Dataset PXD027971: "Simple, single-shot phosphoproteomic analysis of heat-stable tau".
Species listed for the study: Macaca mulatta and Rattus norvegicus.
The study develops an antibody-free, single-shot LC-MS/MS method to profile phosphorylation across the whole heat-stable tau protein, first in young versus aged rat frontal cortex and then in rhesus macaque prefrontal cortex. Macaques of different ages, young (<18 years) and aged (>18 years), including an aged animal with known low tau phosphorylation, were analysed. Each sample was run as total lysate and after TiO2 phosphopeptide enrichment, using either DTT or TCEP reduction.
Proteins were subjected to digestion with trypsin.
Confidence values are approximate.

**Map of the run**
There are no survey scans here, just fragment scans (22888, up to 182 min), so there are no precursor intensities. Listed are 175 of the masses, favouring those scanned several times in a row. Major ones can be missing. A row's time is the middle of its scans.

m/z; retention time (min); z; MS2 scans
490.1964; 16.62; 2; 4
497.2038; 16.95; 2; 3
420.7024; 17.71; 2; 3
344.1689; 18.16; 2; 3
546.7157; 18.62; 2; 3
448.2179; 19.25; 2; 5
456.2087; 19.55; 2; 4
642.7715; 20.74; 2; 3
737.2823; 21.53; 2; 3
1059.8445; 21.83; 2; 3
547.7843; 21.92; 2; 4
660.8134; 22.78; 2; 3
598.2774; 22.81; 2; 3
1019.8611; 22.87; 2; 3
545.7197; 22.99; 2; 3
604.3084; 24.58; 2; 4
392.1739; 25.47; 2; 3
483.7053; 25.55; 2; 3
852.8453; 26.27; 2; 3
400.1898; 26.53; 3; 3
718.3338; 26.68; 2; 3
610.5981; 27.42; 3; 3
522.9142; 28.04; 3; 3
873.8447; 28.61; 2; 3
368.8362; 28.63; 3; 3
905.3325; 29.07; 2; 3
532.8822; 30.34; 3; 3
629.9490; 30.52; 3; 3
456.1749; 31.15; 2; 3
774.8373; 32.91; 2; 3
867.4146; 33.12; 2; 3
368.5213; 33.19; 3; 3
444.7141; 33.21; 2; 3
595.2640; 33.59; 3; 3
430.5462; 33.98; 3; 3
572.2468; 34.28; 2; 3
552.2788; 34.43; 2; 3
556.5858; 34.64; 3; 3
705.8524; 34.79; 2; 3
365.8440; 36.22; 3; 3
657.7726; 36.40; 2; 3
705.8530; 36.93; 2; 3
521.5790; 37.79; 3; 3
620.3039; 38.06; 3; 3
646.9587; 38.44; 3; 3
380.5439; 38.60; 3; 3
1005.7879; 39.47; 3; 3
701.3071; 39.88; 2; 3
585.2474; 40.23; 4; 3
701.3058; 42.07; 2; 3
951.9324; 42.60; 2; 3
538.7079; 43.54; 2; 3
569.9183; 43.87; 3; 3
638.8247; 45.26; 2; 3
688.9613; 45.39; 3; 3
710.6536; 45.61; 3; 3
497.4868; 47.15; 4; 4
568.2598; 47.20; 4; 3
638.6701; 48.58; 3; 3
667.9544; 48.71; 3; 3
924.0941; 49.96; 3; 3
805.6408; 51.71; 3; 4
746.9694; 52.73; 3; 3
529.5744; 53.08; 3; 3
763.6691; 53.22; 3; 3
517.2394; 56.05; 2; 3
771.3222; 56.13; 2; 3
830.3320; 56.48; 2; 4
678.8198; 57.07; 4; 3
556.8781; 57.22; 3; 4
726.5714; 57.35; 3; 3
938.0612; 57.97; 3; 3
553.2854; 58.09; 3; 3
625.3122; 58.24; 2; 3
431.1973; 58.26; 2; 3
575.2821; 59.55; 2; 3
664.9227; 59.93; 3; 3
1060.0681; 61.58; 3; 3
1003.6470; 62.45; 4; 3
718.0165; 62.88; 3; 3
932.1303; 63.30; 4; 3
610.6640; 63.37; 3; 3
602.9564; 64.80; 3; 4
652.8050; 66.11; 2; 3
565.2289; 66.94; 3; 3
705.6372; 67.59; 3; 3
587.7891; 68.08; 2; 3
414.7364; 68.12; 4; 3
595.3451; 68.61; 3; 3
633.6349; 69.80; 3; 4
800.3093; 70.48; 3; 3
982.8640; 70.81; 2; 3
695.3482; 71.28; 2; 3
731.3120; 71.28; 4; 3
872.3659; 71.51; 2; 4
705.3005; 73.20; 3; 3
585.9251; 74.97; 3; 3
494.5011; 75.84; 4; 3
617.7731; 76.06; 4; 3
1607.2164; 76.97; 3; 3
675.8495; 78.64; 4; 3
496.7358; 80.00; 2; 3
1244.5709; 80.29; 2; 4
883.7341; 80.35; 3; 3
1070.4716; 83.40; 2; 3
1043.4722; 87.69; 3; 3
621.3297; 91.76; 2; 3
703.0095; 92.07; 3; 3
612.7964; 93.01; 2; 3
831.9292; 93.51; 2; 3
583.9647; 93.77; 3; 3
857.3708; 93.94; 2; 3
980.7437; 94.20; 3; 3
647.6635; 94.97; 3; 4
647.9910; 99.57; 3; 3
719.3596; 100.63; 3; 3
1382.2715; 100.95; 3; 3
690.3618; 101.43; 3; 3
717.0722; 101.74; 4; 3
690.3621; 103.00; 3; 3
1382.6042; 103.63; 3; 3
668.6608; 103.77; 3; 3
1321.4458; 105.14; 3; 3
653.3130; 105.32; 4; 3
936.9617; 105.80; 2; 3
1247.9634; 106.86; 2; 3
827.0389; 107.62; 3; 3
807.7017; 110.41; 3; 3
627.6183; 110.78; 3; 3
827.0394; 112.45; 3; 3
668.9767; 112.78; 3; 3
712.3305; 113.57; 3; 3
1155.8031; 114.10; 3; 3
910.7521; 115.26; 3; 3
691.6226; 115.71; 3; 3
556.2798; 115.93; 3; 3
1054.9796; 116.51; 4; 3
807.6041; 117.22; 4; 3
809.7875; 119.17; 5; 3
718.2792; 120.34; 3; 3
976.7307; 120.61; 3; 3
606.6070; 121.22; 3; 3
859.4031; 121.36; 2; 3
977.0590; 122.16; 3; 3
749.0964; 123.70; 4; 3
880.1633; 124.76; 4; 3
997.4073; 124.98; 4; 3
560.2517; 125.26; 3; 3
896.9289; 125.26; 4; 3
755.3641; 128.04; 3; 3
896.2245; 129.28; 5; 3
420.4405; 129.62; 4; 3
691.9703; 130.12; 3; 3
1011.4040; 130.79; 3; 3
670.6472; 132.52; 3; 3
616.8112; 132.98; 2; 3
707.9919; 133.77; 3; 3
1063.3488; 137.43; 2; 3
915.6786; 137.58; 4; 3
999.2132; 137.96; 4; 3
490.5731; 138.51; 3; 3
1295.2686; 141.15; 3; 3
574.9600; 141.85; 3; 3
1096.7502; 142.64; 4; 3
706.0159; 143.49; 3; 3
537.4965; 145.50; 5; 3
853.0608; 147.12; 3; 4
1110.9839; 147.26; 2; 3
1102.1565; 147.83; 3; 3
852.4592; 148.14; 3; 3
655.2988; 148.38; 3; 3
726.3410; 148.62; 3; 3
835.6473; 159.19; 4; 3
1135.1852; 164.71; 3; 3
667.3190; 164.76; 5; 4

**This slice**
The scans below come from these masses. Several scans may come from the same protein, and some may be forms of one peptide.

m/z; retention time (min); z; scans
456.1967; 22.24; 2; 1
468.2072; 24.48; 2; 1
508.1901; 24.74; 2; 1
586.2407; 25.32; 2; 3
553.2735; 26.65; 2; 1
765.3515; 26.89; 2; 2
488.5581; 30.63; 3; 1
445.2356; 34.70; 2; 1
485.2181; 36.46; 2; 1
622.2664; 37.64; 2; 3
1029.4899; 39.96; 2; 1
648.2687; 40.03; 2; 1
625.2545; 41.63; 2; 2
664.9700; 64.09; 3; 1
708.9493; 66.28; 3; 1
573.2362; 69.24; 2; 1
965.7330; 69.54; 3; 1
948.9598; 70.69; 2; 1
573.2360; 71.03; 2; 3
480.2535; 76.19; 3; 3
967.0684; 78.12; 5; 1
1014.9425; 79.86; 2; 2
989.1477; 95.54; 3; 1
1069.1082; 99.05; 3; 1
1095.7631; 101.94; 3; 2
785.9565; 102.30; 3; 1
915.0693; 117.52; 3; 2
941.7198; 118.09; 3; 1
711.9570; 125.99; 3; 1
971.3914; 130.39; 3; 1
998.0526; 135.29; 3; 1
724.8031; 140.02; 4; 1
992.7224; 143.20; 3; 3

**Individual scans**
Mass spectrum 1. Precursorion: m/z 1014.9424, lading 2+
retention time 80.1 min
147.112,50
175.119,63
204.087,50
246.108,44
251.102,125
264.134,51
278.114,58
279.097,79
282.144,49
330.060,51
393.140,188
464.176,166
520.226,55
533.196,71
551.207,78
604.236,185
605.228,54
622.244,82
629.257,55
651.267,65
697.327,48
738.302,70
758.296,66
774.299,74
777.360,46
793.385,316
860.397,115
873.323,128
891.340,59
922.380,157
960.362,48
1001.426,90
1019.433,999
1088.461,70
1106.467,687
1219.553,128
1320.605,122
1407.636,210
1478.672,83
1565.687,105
Annotation: 147.112: y1 | 520.226: y4 | 651.267: y5 | 738.302: y6 | 922.380: y8 | 1019.433: y9 | 1106.467: y10 | 1219.553: y11 | 1320.605: y12 | 1407.636: y13 | 1478.672: y14 | 1565.687: y15 | 279.097: b2 | 393.140: b3 | 464.176: b4 | 551.207: b5 | 622.244: b6 | 1001.426: y9-H2O | 1088.461: y10-H2O | 533.196: b5-H2O | 604.236: b6-H2O | 605.228: b6-NH3 | 251.102: a2 | 246.108: SAS internal | 264.134: SPP-H2O internal | 278.114: YN internal | 282.144: SPP internal | 629.257: PPSSME internal
Top hit: DYNASASTISPPSSMEEDK
Reliability: 99%
Source protein: Microtubule-associated protein 1B (EGK_16567, G7MU92, Macaca mulatta)

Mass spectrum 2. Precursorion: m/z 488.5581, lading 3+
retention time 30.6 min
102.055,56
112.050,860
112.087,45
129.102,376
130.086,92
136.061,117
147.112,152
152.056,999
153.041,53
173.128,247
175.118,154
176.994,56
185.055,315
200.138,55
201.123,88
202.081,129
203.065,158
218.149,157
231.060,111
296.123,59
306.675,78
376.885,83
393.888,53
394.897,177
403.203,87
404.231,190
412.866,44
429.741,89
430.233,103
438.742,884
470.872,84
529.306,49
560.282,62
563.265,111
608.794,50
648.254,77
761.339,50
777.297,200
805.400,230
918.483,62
Annotation: 147.112: y1 | 218.149: y2 | 563.265: y5 | 805.400: y8 | 403.203: y8^2 | 918.483: y9 | 560.282: y11^2 | 231.060: b2 | 129.102: y1-H2O | 130.086: y1-NH3 | 200.138: y2-H2O | 201.123: y2-NH3 | 608.794: y12-NH3^2 | 203.065: a2 | 102.055: imm(E)
Top hit: DDNSNLGGKTDEAK
Reliability: 99%
Source protein: Secretogranin-3 (Scg3, P47868, Rattus norvegicus)

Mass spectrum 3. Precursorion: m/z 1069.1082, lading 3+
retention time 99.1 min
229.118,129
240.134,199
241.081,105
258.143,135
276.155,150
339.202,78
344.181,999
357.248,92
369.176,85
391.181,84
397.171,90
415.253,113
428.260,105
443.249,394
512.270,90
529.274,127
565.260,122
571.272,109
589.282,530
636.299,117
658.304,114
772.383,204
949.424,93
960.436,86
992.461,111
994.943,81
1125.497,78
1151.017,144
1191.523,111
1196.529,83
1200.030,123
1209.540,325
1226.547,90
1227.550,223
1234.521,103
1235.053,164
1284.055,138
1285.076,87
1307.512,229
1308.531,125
Annotation: 276.155: y2 | 391.181: y3 | 589.282: y5 | 1307.512: y10 | 344.181: b3 | 443.249: b4 | 258.143: y2-H2O | 571.272: y5-H2O | 658.304: y6-H3PO4 | 949.424: y8-H3PO4 | 1209.540: y10-H3PO4 | 960.436: y18-H3PO4^2 | 415.253: a4 | 229.118: EV internal
Top hit: TLEVVS[Phospho]PS[Phospho]QSVTGSAGHTPYYQS[Phospho]PTDEK
Reliability: 30%
Competing matches: TLEVVS[Phospho]PSQS[Phospho]VTGSAGHTPYYQS[Phospho]PTDEK [30%]; TLEVVS[Phospho]PSQSVTGSAGHT[Phospho]PYYQS[Phospho]PTDEK [15%]; TLEVVS[Phospho]PSQSVTGS[Phospho]AGHTPYYQS[Phospho]PTDEK [10%]
The fragments leave the site open.
Source protein: Microtubule-associated protein 1B (EGK_16567, G7MU92, Macaca mulatta), if the peptide is right

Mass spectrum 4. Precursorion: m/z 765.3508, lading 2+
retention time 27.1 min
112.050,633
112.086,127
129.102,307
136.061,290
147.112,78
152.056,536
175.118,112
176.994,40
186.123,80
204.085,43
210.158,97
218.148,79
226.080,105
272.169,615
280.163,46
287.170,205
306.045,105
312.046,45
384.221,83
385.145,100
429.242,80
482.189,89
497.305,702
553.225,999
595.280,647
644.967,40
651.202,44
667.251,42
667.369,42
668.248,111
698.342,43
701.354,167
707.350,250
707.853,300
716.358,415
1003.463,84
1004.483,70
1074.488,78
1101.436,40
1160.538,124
Annotation: 175.118: y1 | 272.169: y2 | 1101.436: y11 | 186.123: b2 | 287.170: b3 | 429.242: b5 | 1004.483: b12 | 1003.463: y11-H3PO4 | 1074.488: b13-NH3 | 1160.538: b14-H3PO4 | 716.358: parent-H3PO4^2 | 112.086: imm(R-NH3)
Top hit: KGTAASTTGASASS[Phospho]PR
Reliability: 75%
Source protein: Treacle ribosome biogenesis factor 1 (Tcof1, D4A206, Rattus norvegicus), if the peptide is right

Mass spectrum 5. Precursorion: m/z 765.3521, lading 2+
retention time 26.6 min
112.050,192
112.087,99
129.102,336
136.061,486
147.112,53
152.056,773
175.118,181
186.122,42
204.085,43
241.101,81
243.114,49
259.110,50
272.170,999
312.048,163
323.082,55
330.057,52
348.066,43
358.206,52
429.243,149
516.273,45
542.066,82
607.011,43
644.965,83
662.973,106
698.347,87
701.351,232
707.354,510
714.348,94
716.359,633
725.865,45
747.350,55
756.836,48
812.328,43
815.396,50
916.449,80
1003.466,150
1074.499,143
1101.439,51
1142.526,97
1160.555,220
Annotation: 175.118: y1 | 272.170: y2 | 812.328: y8 | 186.122: b2 | 358.206: b4 | 429.243: b5 | 516.273: b6 | 714.348: y8-H3PO4 | 815.396: y9-H3PO4 | 1003.466: y11-H3PO4 | 1074.499: b13-NH3 | 1160.555: b14-H3PO4 | 716.359: parent-H3PO4^2 | 756.836: parent-NH3^2 | 112.087: imm(R-NH3)
Top hit: KGTAASTTGASASS[Phospho]PR
Reliability: 85%
Competing matches: KGTAASTTGAS[Phospho]ASSPR [10%]; KGTAASTTGASAS[Phospho]SPR [5%]
The fragments leave the site open.
Source protein: Treacle ribosome biogenesis factor 1 (Tcof1, D4A206, Rattus norvegicus)

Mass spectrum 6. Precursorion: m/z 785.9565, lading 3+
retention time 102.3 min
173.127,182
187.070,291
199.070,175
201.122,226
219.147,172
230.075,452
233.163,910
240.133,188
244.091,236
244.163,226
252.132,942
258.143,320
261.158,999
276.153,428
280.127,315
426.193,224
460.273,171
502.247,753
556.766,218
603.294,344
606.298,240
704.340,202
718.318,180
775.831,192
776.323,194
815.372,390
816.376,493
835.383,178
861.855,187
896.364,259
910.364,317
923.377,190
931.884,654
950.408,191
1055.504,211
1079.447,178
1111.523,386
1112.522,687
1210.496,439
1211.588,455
Annotation: 276.153: y2 | 460.273: y4 | 704.340: y6 | 835.383: y7 | 950.408: y8 | 1079.447: y9 | 718.318: y12^2 | 775.831: y13^2 | 861.855: y15^2 | 258.143: y2-H2O | 896.364: y16-H3PO4^2 | 931.884: y17-H3PO4^2 | 199.070: b2-H3PO4
Top hit: ES[Phospho]VAS[Phospho]GDDRAEEDMDEALEK
Reliability: 50%
Competing matches: ES[Phospho]VAS[Phospho]GDDRAEEDMDEAIEK [50%]
These differ only by I and L, which have the same mass.
Source protein: Microtubule-associated protein 1B (EGK_16567, G7MU92, Macaca mulatta)

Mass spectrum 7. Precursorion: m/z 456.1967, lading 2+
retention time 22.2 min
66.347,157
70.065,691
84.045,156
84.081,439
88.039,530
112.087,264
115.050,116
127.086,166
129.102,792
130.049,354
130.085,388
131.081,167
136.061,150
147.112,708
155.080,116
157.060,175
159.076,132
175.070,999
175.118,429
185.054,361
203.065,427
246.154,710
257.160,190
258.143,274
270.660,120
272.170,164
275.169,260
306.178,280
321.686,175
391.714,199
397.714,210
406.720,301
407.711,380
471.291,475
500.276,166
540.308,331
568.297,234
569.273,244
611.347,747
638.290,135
Annotation: 147.112: y1 | 275.169: y2 | 471.291: y4 | 638.290: y5 | 203.065: b2 | 129.102: y1-H2O | 130.085: y1-NH3 | 257.160: y2-H2O | 258.143: y2-NH3 | 540.308: y5-H3PO4 | 270.660: y5-H3PO4^2 | 611.347: y6-H3PO4 | 306.178: y6-H3PO4^2 | 185.054: b2-H2O | 88.039: a1 | 175.070: a2 | 131.081: SA-CO internal | 159.076: SA internal | 70.065: imm(P) | 84.045: imm(Q-NH3) | 84.081: imm(K-NH3)
Top hit: DSAS[Phospho]PVQK
Reliability: 99%
Source protein: Treacle ribosome biogenesis factor 1 (Tcof1, D4A206, Rattus norvegicus)

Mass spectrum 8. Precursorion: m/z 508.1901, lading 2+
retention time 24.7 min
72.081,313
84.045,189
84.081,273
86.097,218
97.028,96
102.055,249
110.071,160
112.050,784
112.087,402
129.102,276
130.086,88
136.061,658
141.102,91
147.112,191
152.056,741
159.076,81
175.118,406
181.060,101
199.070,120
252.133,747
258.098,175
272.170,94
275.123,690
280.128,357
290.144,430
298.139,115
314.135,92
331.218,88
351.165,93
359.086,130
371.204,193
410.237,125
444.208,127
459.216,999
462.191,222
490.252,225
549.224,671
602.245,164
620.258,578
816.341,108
Annotation: 175.118: y1 | 290.144: y2 | 462.191: y4 | 549.224: y5 | 620.258: y6 | 602.245: y6-H2O | 351.165: y7-H2O^2 | 199.070: b2-H3PO4 | 298.139: b3-H3PO4 | 102.055: a1 | 72.081: imm(V) | 84.045: imm(E-H2O) | 112.087: imm(R-NH3)
Top hit: ES[Phospho]VASGDDR
Reliability: 99%
Source protein: Microtubule-associated protein 1B (EGK_16567, G7MU92, Macaca mulatta)

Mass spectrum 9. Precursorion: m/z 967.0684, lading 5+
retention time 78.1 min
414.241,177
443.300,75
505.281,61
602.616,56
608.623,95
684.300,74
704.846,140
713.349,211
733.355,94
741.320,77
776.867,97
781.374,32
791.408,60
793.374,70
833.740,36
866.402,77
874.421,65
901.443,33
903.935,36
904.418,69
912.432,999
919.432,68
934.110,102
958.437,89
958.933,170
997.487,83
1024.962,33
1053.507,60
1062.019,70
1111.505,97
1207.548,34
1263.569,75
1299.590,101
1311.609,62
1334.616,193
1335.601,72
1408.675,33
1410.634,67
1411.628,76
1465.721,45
Annotation: no assignments
Top hit: not identified

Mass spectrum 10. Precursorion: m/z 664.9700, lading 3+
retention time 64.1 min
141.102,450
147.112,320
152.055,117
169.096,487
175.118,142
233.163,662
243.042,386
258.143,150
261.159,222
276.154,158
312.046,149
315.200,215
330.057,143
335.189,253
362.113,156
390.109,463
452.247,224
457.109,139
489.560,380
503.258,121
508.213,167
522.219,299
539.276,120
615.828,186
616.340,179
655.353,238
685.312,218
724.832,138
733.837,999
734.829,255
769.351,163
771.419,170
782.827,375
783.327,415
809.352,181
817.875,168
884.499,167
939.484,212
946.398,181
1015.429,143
Annotation: 147.112: y1 | 335.189: y3 | 809.352: y7 | 946.398: y8 | 782.827: y13^2 | 261.159: b2 | 1015.429: y9-H3PO4 | 508.213: y9-H3PO4^2 | 685.312: y12-H3PO4^2 | 733.837: y13-H3PO4^2 | 769.351: y14-H3PO4^2 | 817.875: y15-H3PO4^2 | 233.163: a2 | 452.247: PPEK internal | 783.327: y13^2 M+1
Top hit: LFPAPPEKS[Phospho]HEETDSTK
Reliability: 95%
Source protein: Secretogranin-3 (Scg3, P47868, Rattus norvegicus)

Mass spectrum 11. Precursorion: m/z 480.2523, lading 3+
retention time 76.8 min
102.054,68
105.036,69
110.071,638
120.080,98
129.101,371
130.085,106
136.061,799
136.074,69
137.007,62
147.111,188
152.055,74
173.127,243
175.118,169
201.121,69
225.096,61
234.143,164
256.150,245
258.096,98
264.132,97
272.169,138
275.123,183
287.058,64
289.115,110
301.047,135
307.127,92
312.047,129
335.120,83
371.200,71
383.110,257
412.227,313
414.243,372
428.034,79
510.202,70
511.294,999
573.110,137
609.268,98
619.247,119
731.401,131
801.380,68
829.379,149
Annotation: 175.118: y1 | 414.243: y4 | 511.294: y5 | 256.150: y5^2 | 619.247: b5 | 829.379: b7 | 731.401: b7-H3PO4 | 801.380: a7 | 102.054: imm(E)
Top hit: KES[Phospho]PPPLVPPAAR
Reliability: 90%
Source protein: Methylosome protein WDR77 (Wdr77, Q4QR85, Rattus norvegicus)

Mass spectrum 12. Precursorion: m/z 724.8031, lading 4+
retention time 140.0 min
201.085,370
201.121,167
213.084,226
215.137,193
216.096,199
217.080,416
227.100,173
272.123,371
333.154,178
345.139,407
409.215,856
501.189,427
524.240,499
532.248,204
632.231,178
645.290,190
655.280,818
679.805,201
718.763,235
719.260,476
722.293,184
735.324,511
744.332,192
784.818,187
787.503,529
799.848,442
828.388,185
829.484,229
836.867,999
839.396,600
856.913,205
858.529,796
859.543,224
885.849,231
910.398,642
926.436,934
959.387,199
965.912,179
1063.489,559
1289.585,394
Annotation: 409.215: y3 | 524.240: y4 | 655.280: y5 | 839.396: y7 | 926.436: y8 | 1063.489: y9 | 532.248: y9^2 | 1289.585: y11 | 645.290: y11^2 | 885.849: y15^2 | 959.387: y16^2 | 217.080: b2 | 345.139: b3 | 679.805: y12-H3PO4^2 | 744.332: y13-H3PO4^2 | 836.867: y15-H3PO4^2 | 910.398: y16-H3PO4^2 | 501.189: b5-H2O | 632.231: b6-H2O | 719.260: b7-H2O | 201.121: SI internal | 216.096: QS internal | 227.100: PE internal | 333.154: FGQ internal
Top hit: SEQSSMSIEFGQES[Phospho]PEHSLAMDFSR
Reliability: 99%
Source protein: Microtubule-associated protein 1B (EGK_16567, G7MU92, Macaca mulatta)

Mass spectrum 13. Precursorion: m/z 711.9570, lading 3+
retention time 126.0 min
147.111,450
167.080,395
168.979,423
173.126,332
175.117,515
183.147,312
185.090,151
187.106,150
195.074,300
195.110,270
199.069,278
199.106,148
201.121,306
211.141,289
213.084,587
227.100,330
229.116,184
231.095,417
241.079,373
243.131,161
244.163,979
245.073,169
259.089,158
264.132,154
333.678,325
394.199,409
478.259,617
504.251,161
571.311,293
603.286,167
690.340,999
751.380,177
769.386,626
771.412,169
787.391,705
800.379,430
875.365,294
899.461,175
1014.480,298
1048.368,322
Annotation: 147.111: y1 | 244.163: y2 | 478.259: y4 | 690.340: y6 | 787.391: y7 | 394.199: y7^2 | 259.089: b2 | 769.386: y7-H2O | 241.079: b2-H2O | 231.095: a2 | 167.080: SP-H2O internal | 185.090: SP internal | 195.110: PP internal | 213.084: PD internal
Top hit: EEC[Carbamidomethyl]PRPMS[Phospho]IS[Phospho]PPDFSPK
Reliability: 90%
Source protein: Microtubule-associated protein 1B (EGK_16567, G7MU92, Macaca mulatta)

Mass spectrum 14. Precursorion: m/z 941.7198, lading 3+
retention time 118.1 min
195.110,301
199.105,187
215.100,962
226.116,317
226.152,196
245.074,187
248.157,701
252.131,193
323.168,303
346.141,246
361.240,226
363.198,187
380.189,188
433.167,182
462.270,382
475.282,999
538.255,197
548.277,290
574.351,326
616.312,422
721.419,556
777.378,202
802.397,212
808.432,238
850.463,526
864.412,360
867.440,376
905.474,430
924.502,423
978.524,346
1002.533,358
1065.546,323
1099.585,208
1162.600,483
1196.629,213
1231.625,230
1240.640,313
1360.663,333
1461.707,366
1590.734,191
Annotation: 248.157: y2 | 361.240: y3 | 475.282: y4 | 574.351: y5 | 721.419: y6 | 850.463: y7 | 978.524: y8 | 1065.546: y9 | 1162.600: y10 | 215.100: b2 | 346.141: b3 | 433.167: b4 | 1231.625: y11-H3PO4 | 616.312: y11-H3PO4^2 | 1360.663: y12-H3PO4 | 1461.707: y13-H3PO4 | 1590.734: y14-H3PO4 | 245.074: DE internal
Top hit: DVMSDETNNEETES[Phospho]PSQEFVNITK
Reliability: 99%
Source protein: Microtubule-associated protein 1B (EGK_16567, G7MU92, Macaca mulatta)

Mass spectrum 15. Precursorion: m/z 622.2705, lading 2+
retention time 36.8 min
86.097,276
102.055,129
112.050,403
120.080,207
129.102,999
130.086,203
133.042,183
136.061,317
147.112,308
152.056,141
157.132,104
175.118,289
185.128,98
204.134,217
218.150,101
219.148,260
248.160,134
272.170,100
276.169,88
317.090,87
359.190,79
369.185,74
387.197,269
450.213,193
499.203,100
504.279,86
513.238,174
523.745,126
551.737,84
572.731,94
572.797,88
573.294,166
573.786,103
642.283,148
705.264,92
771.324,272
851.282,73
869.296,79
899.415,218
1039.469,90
Annotation: 175.118: y1 | 387.197: y3 | 869.296: y7 | 499.203: y8^2 | 572.731: y9^2 | 504.279: b4 | 369.185: y3-H2O | 513.238: y5-H3PO4 | 642.283: y6-H3PO4 | 771.324: y7-H3PO4 | 851.282: y7-H2O | 899.415: y8-H3PO4 | 450.213: y8-H3PO4^2 | 523.745: y9-H3PO4^2 | 219.148: a2 | 102.055: imm(E) | 120.080: imm(F)
Top hit: VFKEEGS[Phospho]PDR
Reliability: 99%
Source protein: Golgin A3 (Golga3, D3ZLD5, Rattus norvegicus)

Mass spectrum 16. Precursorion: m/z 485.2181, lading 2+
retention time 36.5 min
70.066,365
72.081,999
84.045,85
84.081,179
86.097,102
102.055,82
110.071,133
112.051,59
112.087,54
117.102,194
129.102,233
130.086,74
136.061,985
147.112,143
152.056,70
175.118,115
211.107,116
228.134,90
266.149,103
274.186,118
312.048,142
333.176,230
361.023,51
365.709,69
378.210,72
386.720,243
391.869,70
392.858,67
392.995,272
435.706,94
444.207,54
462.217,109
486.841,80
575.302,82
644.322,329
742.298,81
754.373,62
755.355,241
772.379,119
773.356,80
Annotation: 147.112: y1 | 333.176: y3 | 462.217: y4 | 575.302: y5 | 742.298: y6 | 228.134: b2 | 129.102: y1-H2O | 130.086: y1-NH3 | 444.207: y4-H2O | 644.322: y6-H3PO4 | 772.379: y7-H3PO4 | 211.107: b2-NH3 | 72.081: imm(V) | 84.045: imm(E-H2O) | 84.081: imm(K-NH3) | 86.097: imm(L/I) | 102.055: imm(E)
Top hit: VQS[Phospho]LEGEK
Reliability: 99%
Source protein: Microtubule-associated protein 1B (EGK_16567, G7MU92, Macaca mulatta)

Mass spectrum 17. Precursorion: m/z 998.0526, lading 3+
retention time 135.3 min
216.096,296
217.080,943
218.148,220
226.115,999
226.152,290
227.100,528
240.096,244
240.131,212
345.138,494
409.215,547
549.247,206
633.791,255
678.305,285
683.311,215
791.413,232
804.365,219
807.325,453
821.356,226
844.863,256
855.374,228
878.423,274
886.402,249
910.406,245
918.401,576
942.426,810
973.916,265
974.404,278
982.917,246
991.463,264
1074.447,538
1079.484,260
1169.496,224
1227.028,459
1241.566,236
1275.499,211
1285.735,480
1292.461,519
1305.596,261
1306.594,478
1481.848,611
Annotation: 409.215: y3 | 942.426: y8 | 1079.484: y9 | 217.080: b2 | 345.138: b3 | 1292.461: b22^2 | 878.423: y8-CH4SO | 844.863: y15-H3PO4^2 | 918.401: y16-H3PO4^2 | 982.917: y17-H3PO4^2 | 1275.499: y22-H3PO4^2
Top hit: SEQSS[Phospho]MSIEFGQES[Phospho]PEHSLAM[Oxidation]DFSR
Reliability: 40%
Competing matches: SEQSSMS[Phospho]IEFGQES[Phospho]PEHSLAM[Oxidation]DFSR [40%]; SEQS[Phospho]SMSIEFGQES[Phospho]PEHSLAM[Oxidation]DFSR [15%]
The fragments leave the site open.
Source protein: Microtubule-associated protein 1B (EGK_16567, G7MU92, Macaca mulatta)

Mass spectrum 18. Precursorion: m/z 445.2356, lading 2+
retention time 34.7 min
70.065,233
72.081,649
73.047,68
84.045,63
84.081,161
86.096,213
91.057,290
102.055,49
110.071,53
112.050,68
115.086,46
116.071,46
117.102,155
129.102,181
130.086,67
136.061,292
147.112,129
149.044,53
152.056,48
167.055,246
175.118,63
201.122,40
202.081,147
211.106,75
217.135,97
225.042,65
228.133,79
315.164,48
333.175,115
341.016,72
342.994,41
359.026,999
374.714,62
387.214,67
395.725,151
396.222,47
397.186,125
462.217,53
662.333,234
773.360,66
Compared with scan 16, this peptide measures about 79.97 Da lighter. Recurring here: scan 16's b2, y1, y3 and y4. Moved by the same mass: that scan's y6 to 662.333.
Annotation: 147.112: y1 | 333.175: y3 | 462.217: y4 | 662.333: y6 | 228.133: b2 | 315.164: b3 | 129.102: y1-H2O | 130.086: y1-NH3 | 773.360: y7-NH3 | 211.106: b2-NH3 | 72.081: imm(V) | 84.045: imm(E-H2O) | 84.081: imm(K-NH3) | 86.096: imm(L/I) | 102.055: imm(E)
Top hit: VQSLEGEK
Reliability: 99%
Source protein: Microtubule-associated protein 1B (EGK_16567, G7MU92, Macaca mulatta)

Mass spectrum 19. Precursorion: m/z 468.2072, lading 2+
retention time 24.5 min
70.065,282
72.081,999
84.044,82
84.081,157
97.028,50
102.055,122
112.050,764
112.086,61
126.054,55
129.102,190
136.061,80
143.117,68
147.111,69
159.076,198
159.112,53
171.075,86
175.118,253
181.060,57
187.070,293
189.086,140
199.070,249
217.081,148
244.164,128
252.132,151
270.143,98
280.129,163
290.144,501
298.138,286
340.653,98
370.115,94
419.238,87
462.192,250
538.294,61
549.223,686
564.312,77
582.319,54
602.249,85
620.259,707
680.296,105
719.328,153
Compared with scan 8, this peptide measures about 79.97 Da lighter. Recurring here: scan 8's y1, y2, y4, y5 and y6.
Annotation: 175.118: y1 | 290.144: y2 | 462.192: y4 | 549.223: y5 | 620.259: y6 | 719.328: y7 | 217.081: b2 | 602.249: y6-H2O | 199.070: b2-H2O | 298.138: b3-H2O | 102.055: a1 | 189.086: a2 | 159.076: AS internal | 72.081: imm(V) | 84.044: imm(E-H2O) | 112.086: imm(R-NH3)
Top hit: ESVASGDDR
Reliability: 99%
Source protein: Microtubule-associated protein 1B (EGK_16567, G7MU92, Macaca mulatta)

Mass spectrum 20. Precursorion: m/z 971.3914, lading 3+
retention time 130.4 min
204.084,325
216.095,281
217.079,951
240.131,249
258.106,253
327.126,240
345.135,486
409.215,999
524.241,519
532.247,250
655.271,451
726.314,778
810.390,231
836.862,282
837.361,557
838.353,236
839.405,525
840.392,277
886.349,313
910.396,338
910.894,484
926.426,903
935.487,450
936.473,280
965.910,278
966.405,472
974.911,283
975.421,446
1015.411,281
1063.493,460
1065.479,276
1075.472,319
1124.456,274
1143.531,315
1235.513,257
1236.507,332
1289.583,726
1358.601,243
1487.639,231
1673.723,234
Compared with scan 12, this peptide measures about 15.97 Da heavier. Recurring here: scan 12's y3, y4, y5, y7, y8, y9, y9^2 and y11.
Annotation: 409.215: y3 | 524.241: y4 | 655.271: y5 | 726.314: y6 | 839.405: y7 | 926.426: y8 | 1063.493: y9 | 532.247: y9^2 | 1289.583: y11 | 217.079: b2 | 345.135: b3 | 1358.601: y12-H3PO4 | 1487.639: y13-H3PO4 | 836.862: y15-H3PO4^2 | 910.396: y16-H3PO4^2 | 974.911: y17-H3PO4^2 | 1235.513: y22-H3PO4^2 | 327.126: b3-H2O | 1124.456: b10-H2O | 216.095: QS internal | 258.106: EQ internal | 837.361: y15-H3PO4^2 M+1 | 910.894: y16-H3PO4^2 M+1 | 975.421: y17-H3PO4^2 M+1
Top hit: SEQSSM[Oxidation]SIEFGQES[Phospho]PEHSLAMDFSR
Reliability: 90%
Source protein: Microtubule-associated protein 1B (EGK_16567, G7MU92, Macaca mulatta)

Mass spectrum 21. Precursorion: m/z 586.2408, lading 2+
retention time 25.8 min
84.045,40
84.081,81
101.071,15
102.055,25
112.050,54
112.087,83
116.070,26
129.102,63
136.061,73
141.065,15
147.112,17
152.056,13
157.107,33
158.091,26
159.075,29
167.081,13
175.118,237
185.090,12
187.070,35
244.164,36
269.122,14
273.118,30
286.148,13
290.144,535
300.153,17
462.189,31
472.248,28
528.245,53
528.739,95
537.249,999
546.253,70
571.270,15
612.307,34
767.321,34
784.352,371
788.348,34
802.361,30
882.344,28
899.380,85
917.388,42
Compared with scan 8, this peptide measures about 156.10 Da heavier. The peaks in common include scan 8's y1, y2 and y4.
Annotation: 175.118: y1 | 290.144: y2 | 462.189: y4 | 286.148: b2 | 472.248: b4 | 882.344: b8 | 157.107: y1-H2O | 158.091: y1-NH3 | 273.118: y2-NH3 | 788.348: y8-H3PO4 | 917.388: y9-H3PO4 | 269.122: b2-NH3 | 612.307: b6-H3PO4 | 784.352: b8-H3PO4 | 899.380: b9-H3PO4 | 537.249: parent-H3PO4^2 | 84.045: imm(E-H2O) | 102.055: imm(E) | 112.087: imm(R-NH3)
Top hit: RESVAS[Phospho]GDDR
Reliability: 95%
Source protein: Microtubule-associated protein 1B (EGK_16567, G7MU92, Macaca mulatta)

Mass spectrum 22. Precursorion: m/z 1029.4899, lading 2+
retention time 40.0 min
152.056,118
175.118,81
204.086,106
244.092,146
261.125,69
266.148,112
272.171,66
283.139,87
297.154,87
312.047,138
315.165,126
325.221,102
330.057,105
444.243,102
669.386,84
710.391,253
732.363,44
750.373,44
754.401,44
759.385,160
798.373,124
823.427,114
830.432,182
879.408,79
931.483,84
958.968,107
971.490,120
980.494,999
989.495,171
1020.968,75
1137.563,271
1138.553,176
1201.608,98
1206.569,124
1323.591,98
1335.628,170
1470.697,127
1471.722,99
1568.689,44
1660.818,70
Annotation: 175.118: y1 | 798.373: y8 | 1137.563: y11 | 879.408: y16^2 | 754.401: b8 | 1206.569: y12-H3PO4 | 1335.628: y13-H3PO4 | 732.363: y14-H3PO4^2 | 830.432: y16-H3PO4^2 | 283.139: b4-H2O | 823.427: b9-H3PO4 | 980.494: parent-H3PO4^2 | 1020.968: parent-NH3^2 | 325.221: PVK internal
Top hit: AASAPVKES[Phospho]PNKGAYSGTSR
Reliability: 90%
Source protein: Treacle ribosome biogenesis factor 1 (Tcof1, D4A206, Rattus norvegicus)

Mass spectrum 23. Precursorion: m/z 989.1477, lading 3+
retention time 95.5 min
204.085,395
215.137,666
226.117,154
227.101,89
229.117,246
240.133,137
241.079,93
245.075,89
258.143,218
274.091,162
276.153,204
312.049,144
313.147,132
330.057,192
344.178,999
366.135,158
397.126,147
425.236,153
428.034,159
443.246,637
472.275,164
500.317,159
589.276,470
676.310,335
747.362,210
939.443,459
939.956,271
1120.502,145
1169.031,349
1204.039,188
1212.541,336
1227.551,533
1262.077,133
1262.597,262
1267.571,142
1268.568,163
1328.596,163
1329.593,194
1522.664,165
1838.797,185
Annotation: 276.153: y2 | 589.276: y5 | 676.310: y6 | 1227.551: y10 | 1328.596: y11 | 1522.664: y13 | 1838.797: y17 | 1120.502: y21^2 | 1169.031: y22^2 | 1212.541: y23^2 | 1262.077: y24^2 | 215.137: b2 | 344.178: b3 | 443.246: b4 | 258.143: y2-H2O | 1204.039: y23-NH3^2 | 425.236: b4-H2O | 229.117: EV internal | 245.075: DE internal | 313.147: PSQ internal | 1329.593: y11 M+1
Top hit: TLEVVSPSQSVTGSAGHTPYYQSPTDEK
Reliability: 90%
Source protein: Microtubule-associated protein 1B (EGK_16567, G7MU92, Macaca mulatta)

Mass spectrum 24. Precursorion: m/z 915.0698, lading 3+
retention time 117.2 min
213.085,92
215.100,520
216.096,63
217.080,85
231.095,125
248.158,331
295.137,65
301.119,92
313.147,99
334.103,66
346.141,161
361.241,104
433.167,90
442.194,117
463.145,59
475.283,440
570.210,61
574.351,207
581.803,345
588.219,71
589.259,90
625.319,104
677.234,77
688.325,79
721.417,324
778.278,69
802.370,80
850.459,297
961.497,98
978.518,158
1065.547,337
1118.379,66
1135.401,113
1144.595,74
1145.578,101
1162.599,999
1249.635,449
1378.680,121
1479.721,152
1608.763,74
Relative to scan 14, this peptide measures about 79.95 Da lighter. The peaks in common include that scan's y3, y4, y5, y6, y7, y8, y9 and y10.
Annotation: 248.158: y2 | 361.241: y3 | 475.283: y4 | 574.351: y5 | 721.417: y6 | 850.459: y7 | 978.518: y8 | 1065.547: y9 | 1162.599: y10 | 581.803: y10^2 | 1249.635: y11 | 625.319: y11^2 | 1378.680: y12 | 1479.721: y13 | 1608.763: y14 | 215.100: b2 | 346.141: b3 | 433.167: b4 | 677.234: b6 | 778.278: b7 | 1135.401: b10 | 961.497: y8-NH3 | 1144.595: y10-H2O | 1145.578: y10-NH3 | 1118.379: b10-NH3 | 213.085: ET-H2O internal | 216.096: TN internal | 217.080: ES internal | 231.095: ET internal | 295.137: PSQ-H2O internal | 313.147: PSQ internal | 334.103: MSD internal | 463.145: MSDE internal | 589.259: PSQEF internal | 688.325: PSQEFV internal
Top hit: DVMSDETNNEETESPSQEFVNITK
Reliability: 99%
Source protein: Microtubule-associated protein 1B (EGK_16567, G7MU92, Macaca mulatta)

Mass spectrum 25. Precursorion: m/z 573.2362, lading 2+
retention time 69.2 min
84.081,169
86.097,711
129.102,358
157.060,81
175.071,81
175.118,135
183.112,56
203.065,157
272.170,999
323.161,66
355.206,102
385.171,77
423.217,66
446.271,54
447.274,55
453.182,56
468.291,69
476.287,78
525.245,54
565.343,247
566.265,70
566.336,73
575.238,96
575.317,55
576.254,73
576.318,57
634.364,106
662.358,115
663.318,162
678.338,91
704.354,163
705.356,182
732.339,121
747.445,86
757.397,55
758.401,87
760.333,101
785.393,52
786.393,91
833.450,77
Annotation: 175.118: y1 | 272.170: y2 | 453.182: y3 | 566.265: y4 | 663.318: y5 | 203.065: b2 | 355.206: y3-H3PO4 | 468.291: y4-H3PO4 | 565.343: y5-H3PO4 | 323.161: y5-H2O^2 | 732.339: y6-H3PO4 | 423.217: y7-H3PO4^2 | 385.171: b4-H3PO4 | 175.071: a2 | 86.097: imm(L/I)
Top hit: SDIS[Phospho]PLT[Phospho]PR
Reliability: 99%
Source protein: Microtubule-associated protein 1B (EGK_16567, G7MU92, Macaca mulatta)

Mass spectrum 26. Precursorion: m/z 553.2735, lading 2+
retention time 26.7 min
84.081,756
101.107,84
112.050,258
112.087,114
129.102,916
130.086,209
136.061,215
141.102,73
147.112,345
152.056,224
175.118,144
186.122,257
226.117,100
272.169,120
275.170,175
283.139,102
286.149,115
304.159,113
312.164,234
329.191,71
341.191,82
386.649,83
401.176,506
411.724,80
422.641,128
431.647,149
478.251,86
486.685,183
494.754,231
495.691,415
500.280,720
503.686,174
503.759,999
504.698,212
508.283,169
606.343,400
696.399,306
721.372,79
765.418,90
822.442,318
Annotation: 147.112: y1 | 275.170: y3 | 500.280: y5 | 696.399: y7 | 186.122: b2 | 129.102: y1-H2O | 130.086: y1-NH3 | 765.418: y8-H3PO4 | 822.442: y9-H3PO4 | 411.724: y9-H3PO4^2 | 226.117: b3-NH3 | 312.164: b4-H3PO4 | 508.283: b6-H3PO4 | 283.139: PQG internal | 84.081: imm(K-NH3) | 101.107: imm(K)
Top hit: GKGS[Phospho]PVPQGAK
Reliability: 99%
Source protein: Treacle ribosome biogenesis factor 1 (Tcof1, D4A206, Rattus norvegicus)

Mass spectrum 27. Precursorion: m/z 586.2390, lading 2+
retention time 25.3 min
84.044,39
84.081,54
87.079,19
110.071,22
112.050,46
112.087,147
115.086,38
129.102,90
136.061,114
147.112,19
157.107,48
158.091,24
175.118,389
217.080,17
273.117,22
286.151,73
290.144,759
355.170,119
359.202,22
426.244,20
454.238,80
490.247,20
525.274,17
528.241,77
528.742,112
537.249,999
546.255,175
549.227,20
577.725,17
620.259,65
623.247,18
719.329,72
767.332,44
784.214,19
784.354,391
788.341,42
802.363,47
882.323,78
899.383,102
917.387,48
Same precursor as scan 21. A modification may sit on another residue here, which would move the fragments between the two sites. Recurring here: that scan's b2, y1 and y2.
Annotation: 175.118: y1 | 290.144: y2 | 549.227: y5 | 620.259: y6 | 719.329: y7 | 286.151: b2 | 623.247: b5 | 882.323: b8 | 157.107: y1-H2O | 158.091: y1-NH3 | 273.117: y2-NH3 | 788.341: y8-H3PO4 | 917.387: y9-H3PO4 | 355.170: b3-H3PO4 | 454.238: b4-H3PO4 | 525.274: b5-H3PO4 | 784.354: b8-H3PO4 | 899.383: b9-H3PO4 | 537.249: parent-H3PO4^2 | 577.725: parent-NH3^2 | 84.044: imm(E-H2O) | 112.087: imm(R-NH3)
Top hit: RES[Phospho]VASGDDR
Reliability: 99%
Source protein: Microtubule-associated protein 1B (EGK_16567, G7MU92, Macaca mulatta)

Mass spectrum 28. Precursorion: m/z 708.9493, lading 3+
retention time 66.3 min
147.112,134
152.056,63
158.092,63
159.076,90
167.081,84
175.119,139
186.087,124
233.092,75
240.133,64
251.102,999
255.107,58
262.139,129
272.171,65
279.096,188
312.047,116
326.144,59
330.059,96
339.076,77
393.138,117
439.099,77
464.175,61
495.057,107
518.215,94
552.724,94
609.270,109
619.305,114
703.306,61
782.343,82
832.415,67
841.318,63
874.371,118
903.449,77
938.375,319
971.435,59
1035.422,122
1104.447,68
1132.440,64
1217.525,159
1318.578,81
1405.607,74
Against scan 1, the neutral mass is about 95.96 Da heavier. Shared peaks include that scan's b2, b3, b4 and y1.
Annotation: 147.112: y1 | 262.139: y2 | 841.318: y7 | 938.375: y8 | 1035.422: y9 | 518.215: y9^2 | 279.096: b2 | 393.138: b3 | 464.175: b4 | 874.371: y8-CH4SO | 1104.447: y10-H3PO4 | 552.724: y10-H3PO4^2 | 1217.525: y11-H3PO4 | 609.270: y11-H3PO4^2 | 1318.578: y12-H3PO4 | 1405.607: y13-H3PO4 | 703.306: y13-H3PO4^2 | 782.343: y15-H3PO4^2 | 251.102: a2 | 158.092: NA-CO internal | 159.076: AS internal | 186.087: NA internal
Top hit: DYNASASTIS[Phospho]PPSSM[Oxidation]EEDK
Reliability: 99%
Source protein: Microtubule-associated protein 1B (EGK_16567, G7MU92, Macaca mulatta)

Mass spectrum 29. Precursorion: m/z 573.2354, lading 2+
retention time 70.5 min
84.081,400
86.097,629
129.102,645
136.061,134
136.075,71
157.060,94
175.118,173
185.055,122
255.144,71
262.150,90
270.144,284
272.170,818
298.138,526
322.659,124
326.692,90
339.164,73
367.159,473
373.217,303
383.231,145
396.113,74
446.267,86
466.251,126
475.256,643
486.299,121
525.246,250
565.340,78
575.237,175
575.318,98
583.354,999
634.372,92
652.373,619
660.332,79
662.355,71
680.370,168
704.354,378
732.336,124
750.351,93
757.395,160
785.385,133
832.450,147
Annotation: 175.118: y1 | 272.170: y2 | 373.217: y3 | 486.299: y4 | 583.354: y5 | 750.351: y6 | 396.113: b3 | 255.144: y2-NH3 | 565.340: y5-H2O | 652.373: y6-H3PO4 | 732.336: y6-H2O | 326.692: y6-H3PO4^2 | 383.231: y7-H3PO4^2 | 185.055: b2-H3PO4 | 298.138: b3-H3PO4 | 86.097: imm(L/I)
Top hit: S[Phospho]DIS[Phospho]PLTPR
Reliability: 99%
Source protein: Microtubule-associated protein 1B (EGK_16567, G7MU92, Macaca mulatta)

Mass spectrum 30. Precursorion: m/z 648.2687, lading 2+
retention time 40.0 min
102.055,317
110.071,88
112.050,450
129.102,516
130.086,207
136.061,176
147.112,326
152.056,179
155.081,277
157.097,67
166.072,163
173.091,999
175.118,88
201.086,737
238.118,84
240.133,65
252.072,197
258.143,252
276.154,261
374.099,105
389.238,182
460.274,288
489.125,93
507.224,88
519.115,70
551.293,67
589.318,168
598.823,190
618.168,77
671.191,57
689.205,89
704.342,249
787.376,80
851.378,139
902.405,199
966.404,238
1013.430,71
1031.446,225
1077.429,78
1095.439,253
Annotation: 147.112: y1 | 276.154: y2 | 389.238: y3 | 460.274: y4 | 589.318: y5 | 704.342: y6 | 851.378: y7 | 966.404: y8 | 1095.439: y9 | 201.086: b2 | 129.102: y1-H2O | 130.086: y1-NH3 | 258.143: y2-H2O | 787.376: y7-CH4SO | 902.405: y8-CH4SO | 1031.446: y9-CH4SO | 1077.429: y9-H2O | 689.205: b6-H2O | 173.091: a2 | 102.055: imm(E)
Top hit: AEEDM[Oxidation]DEALEK
Reliability: 50%
Competing matches: AEEDM[Oxidation]DEAIEK [50%]
These differ only by I and L, which have the same mass.
Source protein: Microtubule-associated protein 1B (EGK_16567, G7MU92, Macaca mulatta)

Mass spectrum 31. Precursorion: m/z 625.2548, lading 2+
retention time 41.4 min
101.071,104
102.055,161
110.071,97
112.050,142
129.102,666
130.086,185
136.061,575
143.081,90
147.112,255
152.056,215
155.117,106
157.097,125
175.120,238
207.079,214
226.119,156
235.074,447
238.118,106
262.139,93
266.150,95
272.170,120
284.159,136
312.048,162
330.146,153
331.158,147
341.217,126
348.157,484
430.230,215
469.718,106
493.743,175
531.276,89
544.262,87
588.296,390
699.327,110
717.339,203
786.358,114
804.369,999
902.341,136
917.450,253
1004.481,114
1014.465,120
Annotation: 147.112: y1 | 262.139: y2 | 902.341: y8 | 235.074: b2 | 348.157: b3 | 129.102: y1-H2O | 130.086: y1-NH3 | 331.158: y3-H3PO4 | 430.230: y4-H3PO4 | 531.276: y5-H3PO4 | 588.296: y6-H3PO4 | 717.339: y7-H3PO4 | 804.369: y8-H3PO4 | 917.450: y9-H3PO4 | 1004.481: y10-H3PO4 | 284.159: b3-CH4SO | 330.146: b3-H2O | 207.079: a2 | 102.055: imm(E)
Top hit: M[Oxidation]SISEGTVS[Phospho]DK
Reliability: 95%
Source protein: Microtubule-associated protein 1B (EGK_16567, G7MU92, Macaca mulatta)

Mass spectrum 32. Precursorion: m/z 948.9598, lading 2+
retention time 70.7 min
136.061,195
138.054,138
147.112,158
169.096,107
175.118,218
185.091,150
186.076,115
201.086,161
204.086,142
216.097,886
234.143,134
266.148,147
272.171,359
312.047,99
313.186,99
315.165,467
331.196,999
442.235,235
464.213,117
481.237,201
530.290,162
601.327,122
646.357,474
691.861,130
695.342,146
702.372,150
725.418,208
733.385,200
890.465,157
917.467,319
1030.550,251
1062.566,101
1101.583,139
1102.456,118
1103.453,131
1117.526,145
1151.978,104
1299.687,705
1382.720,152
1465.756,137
Annotation: 147.112: y1 | 234.143: y2 | 331.196: y3 | 530.290: y5 | 601.327: y6 | 702.372: y7 | 917.467: y9 | 1030.550: y10 | 1101.583: y11 | 1299.687: y13 | 216.097: b2 | 315.165: b3 | 313.186: y3-H2O | 1382.720: y14-H3PO4 | 691.861: y14-H3PO4^2 | 185.091: PS internal
Top hit: TNVTT[Phospho]PTALSQTAAQPSK with an M+1 precursor
Reliability: 98%
Source protein: Treacle ribosome biogenesis factor 1 (Tcof1, D4A206, Rattus norvegicus)

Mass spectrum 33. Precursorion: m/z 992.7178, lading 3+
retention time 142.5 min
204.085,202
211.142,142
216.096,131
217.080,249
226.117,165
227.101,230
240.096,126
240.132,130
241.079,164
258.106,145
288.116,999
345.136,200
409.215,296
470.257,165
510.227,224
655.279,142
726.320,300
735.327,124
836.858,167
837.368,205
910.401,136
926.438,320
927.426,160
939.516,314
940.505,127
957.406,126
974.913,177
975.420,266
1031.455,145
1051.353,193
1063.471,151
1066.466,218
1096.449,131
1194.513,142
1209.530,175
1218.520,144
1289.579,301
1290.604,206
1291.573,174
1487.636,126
Annotation: 409.215: y3 | 655.279: y5 | 726.320: y6 | 926.438: y8 | 1289.579: y11 | 217.080: b2 | 345.136: b3 | 1487.636: y13-H3PO4 | 836.858: y15-H3PO4^2 | 910.401: y16-H3PO4^2 | 974.913: y17-H3PO4^2 | 1031.455: y18-H3PO4^2 | 837.368: y15-H3PO4^2 M+1 | 975.420: y17-H3PO4^2 M+1
Top hit: SEQSS[Phospho]MSIEFGQES[Phospho]PEHSLAMDFSR
Reliability: 45%
Competing matches: SEQS[Phospho]SMSIEFGQES[Phospho]PEHSLAMDFSR [30%]; SEQSSMS[Phospho]IEFGQES[Phospho]PEHSLAMDFSR [25%]
The fragments leave the site open.
Source protein: Microtubule-associated protein 1B (EGK_16567, G7MU92, Macaca mulatta)

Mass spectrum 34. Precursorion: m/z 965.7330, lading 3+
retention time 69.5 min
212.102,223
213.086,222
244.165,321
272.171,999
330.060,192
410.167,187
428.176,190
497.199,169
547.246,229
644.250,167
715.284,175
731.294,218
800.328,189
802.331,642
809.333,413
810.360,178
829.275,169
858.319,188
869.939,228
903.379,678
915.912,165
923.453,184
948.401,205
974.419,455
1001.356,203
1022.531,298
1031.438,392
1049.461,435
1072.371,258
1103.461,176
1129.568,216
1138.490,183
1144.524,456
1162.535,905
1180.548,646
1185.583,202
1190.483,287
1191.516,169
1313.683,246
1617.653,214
Annotation: 547.246: y4 | 829.275: y6 | 1001.356: y8 | 858.319: y16^2 | 1180.548: b11 | 731.294: y6-H3PO4 | 802.331: y7-H3PO4 | 903.379: y8-H3PO4 | 974.419: y9-H3PO4 | 1103.461: y10-H3PO4 | 1190.483: y11-H3PO4 | 1617.653: y16-H3PO4 | 809.333: y16-H3PO4^2 | 948.401: b9-H2O | 1049.461: b10-H2O | 1162.535: b11-H2O | 212.102: PGG internal | 428.176: PGGSE internal
Top hit: EPASSIHDETLPGGSESEATAS[Phospho]DEENR
Reliability: 90%
Source protein: Microtubule-associated protein 1B (EGK_16567, G7MU92, Macaca mulatta)

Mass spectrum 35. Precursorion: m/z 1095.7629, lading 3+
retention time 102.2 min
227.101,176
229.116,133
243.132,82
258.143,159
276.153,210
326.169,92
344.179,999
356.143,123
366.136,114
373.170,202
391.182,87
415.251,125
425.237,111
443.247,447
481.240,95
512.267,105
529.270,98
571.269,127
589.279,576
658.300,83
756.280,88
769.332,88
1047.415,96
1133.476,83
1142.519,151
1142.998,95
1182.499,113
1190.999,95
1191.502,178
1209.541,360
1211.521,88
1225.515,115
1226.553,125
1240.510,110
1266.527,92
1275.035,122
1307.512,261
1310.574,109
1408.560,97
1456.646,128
Annotation: 276.153: y2 | 391.182: y3 | 589.279: y5 | 756.280: y6 | 1307.512: y10 | 1408.560: y11 | 344.179: b3 | 443.247: b4 | 258.143: y2-H2O | 373.170: y3-H2O | 571.269: y5-H2O | 658.300: y6-H3PO4 | 1209.541: y10-H3PO4 | 1310.574: y11-H3PO4 | 326.169: b3-H2O | 425.237: b4-H2O | 415.251: a4 | 229.116: EV internal | 243.132: LE internal
Top hit: TLEVVS[Phospho]PS[Phospho]QS[Phospho]VTGSAGHTPYYQS[Phospho]PTDEK
Reliability: 25%
Competing matches: TLEVVS[Phospho]PSQS[Phospho]VTGS[Phospho]AGHTPYYQS[Phospho]PTDEK [20%]; TLEVVS[Phospho]PSQS[Phospho]VT[Phospho]GSAGHTPYYQS[Phospho]PTDEK [10%]; TLEVVS[Phospho]PS[Phospho]QSVT[Phospho]GSAGHTPYYQS[Phospho]PTDEK [10%]
The fragments leave the site open.
Source protein: Microtubule-associated protein 1B (EGK_16567, G7MU92, Macaca mulatta), if the peptide is right

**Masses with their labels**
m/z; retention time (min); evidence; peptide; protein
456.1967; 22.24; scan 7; DSAS[Phospho]PVQK; Tcof1
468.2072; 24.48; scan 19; ESVASGDDR; Microtubule-associated protein 1B (G7MU92)
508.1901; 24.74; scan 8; ES[Phospho]VASGDDR; Microtubule-associated protein 1B (G7MU92)
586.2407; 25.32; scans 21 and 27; RES[Phospho]VASGDDR; Microtubule-associated protein 1B (G7MU92)
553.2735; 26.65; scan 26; GKGS[Phospho]PVPQGAK; Tcof1
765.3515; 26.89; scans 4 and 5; KGTAASTTGASASS[Phospho]PR (site uncertain); Tcof1
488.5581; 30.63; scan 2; DDNSNLGGKTDEAK; Scg3
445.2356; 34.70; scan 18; VQSLEGEK; Microtubule-associated protein 1B (G7MU92)
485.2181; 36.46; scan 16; VQS[Phospho]LEGEK; Microtubule-associated protein 1B (G7MU92)
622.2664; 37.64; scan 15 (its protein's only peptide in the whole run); VFKEEGS[Phospho]PDR; Golga3 (rests on one peptide)
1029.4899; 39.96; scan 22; AASAPVKES[Phospho]PNKGAYSGTSR; Tcof1
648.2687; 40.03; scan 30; AEEDM[Oxidation]DEALEK (I or L uncertain); Microtubule-associated protein 1B (G7MU92)
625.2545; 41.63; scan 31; M[Oxidation]SISEGTVS[Phospho]DK; Microtubule-associated protein 1B (G7MU92)
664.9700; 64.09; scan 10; LFPAPPEKS[Phospho]HEETDSTK; Scg3
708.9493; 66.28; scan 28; DYNASASTIS[Phospho]PPSSM[Oxidation]EEDK; Microtubule-associated protein 1B (G7MU92)
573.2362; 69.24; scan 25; SDIS[Phospho]PLT[Phospho]PR; Microtubule-associated protein 1B (G7MU92)
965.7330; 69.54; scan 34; EPASSIHDETLPGGSESEATAS[Phospho]DEENR; Microtubule-associated protein 1B (G7MU92)
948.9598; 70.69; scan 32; TNVTT[Phospho]PTALSQTAAQPSK with an M+1 precursor; Tcof1
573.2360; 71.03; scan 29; S[Phospho]DIS[Phospho]PLTPR; Microtubule-associated protein 1B (G7MU92)
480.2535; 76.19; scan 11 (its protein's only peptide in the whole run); KES[Phospho]PPPLVPPAAR; Wdr77 (rests on one peptide)
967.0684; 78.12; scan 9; unknown; -
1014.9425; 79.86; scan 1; DYNASASTISPPSSMEEDK; Microtubule-associated protein 1B (G7MU92)
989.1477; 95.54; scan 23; TLEVVSPSQSVTGSAGHTPYYQSPTDEK; Microtubule-associated protein 1B (G7MU92)
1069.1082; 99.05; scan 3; TLEVVS[Phospho]PS[Phospho]QSVTGSAGHTPYYQS[Phospho]PTDEK (only a guess); Microtubule-associated protein 1B (G7MU92), if the peptide is right
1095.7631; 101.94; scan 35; TLEVVS[Phospho]PS[Phospho]QS[Phospho]VTGSAGHTPYYQS[Phospho]PTDEK (only a guess); Microtubule-associated protein 1B (G7MU92), if the peptide is right
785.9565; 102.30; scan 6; ES[Phospho]VAS[Phospho]GDDRAEEDMDEALEK (I or L uncertain); Microtubule-associated protein 1B (G7MU92)
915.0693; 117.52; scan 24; DVMSDETNNEETESPSQEFVNITK; Microtubule-associated protein 1B (G7MU92)
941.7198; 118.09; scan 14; DVMSDETNNEETES[Phospho]PSQEFVNITK; Microtubule-associated protein 1B (G7MU92)
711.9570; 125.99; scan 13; EEC[Carbamidomethyl]PRPMS[Phospho]IS[Phospho]PPDFSPK; Microtubule-associated protein 1B (G7MU92)
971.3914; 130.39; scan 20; SEQSSM[Oxidation]SIEFGQES[Phospho]PEHSLAMDFSR; Microtubule-associated protein 1B (G7MU92)
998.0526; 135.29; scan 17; SEQSS[Phospho]MSIEFGQES[Phospho]PEHSLAM[Oxidation]DFSR (site uncertain); Microtubule-associated protein 1B (G7MU92)
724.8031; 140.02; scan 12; SEQSSMSIEFGQES[Phospho]PEHSLAMDFSR; Microtubule-associated protein 1B (G7MU92)
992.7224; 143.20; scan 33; SEQSS[Phospho]MSIEFGQES[Phospho]PEHSLAMDFSR (site uncertain); Microtubule-associated protein 1B (G7MU92)

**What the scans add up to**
- Scans 1, 6, 8, 12, 13, 14, 16, 17, 18, 19, 20, 21, 23, 24, 25, 27, 28, 29, 30, 31, 33 and 34: 13 peptides of Microtubule-associated protein 1B (EGK_16567, G7MU92, Macaca mulatta). These scans cover residues 990-1010, 1080-1106, 1141-1164, 1199-1217, 1317-1344, 1519-1529, 1611-1627, 1640-1664, 1770-1777 and 1782-1790 of its 2468 residues. Scans 3 and 35 may belong here too.
- Scans 2 and 10: 2 peptides of Secretogranin-3 (Scg3, P47868, Rattus norvegicus). These scans cover residues 357-373 and 392-405 of its 471 residues.
- Scans 5, 7, 22, 26 and 32: 5 peptides of Treacle ribosome biogenesis factor 1 (Tcof1, D4A206, Rattus norvegicus). These scans cover residues 555-570, 784-803, 942-959, 1277-1287 and 1337-1344 of its 1357 residues. Scan 4 may belong here too.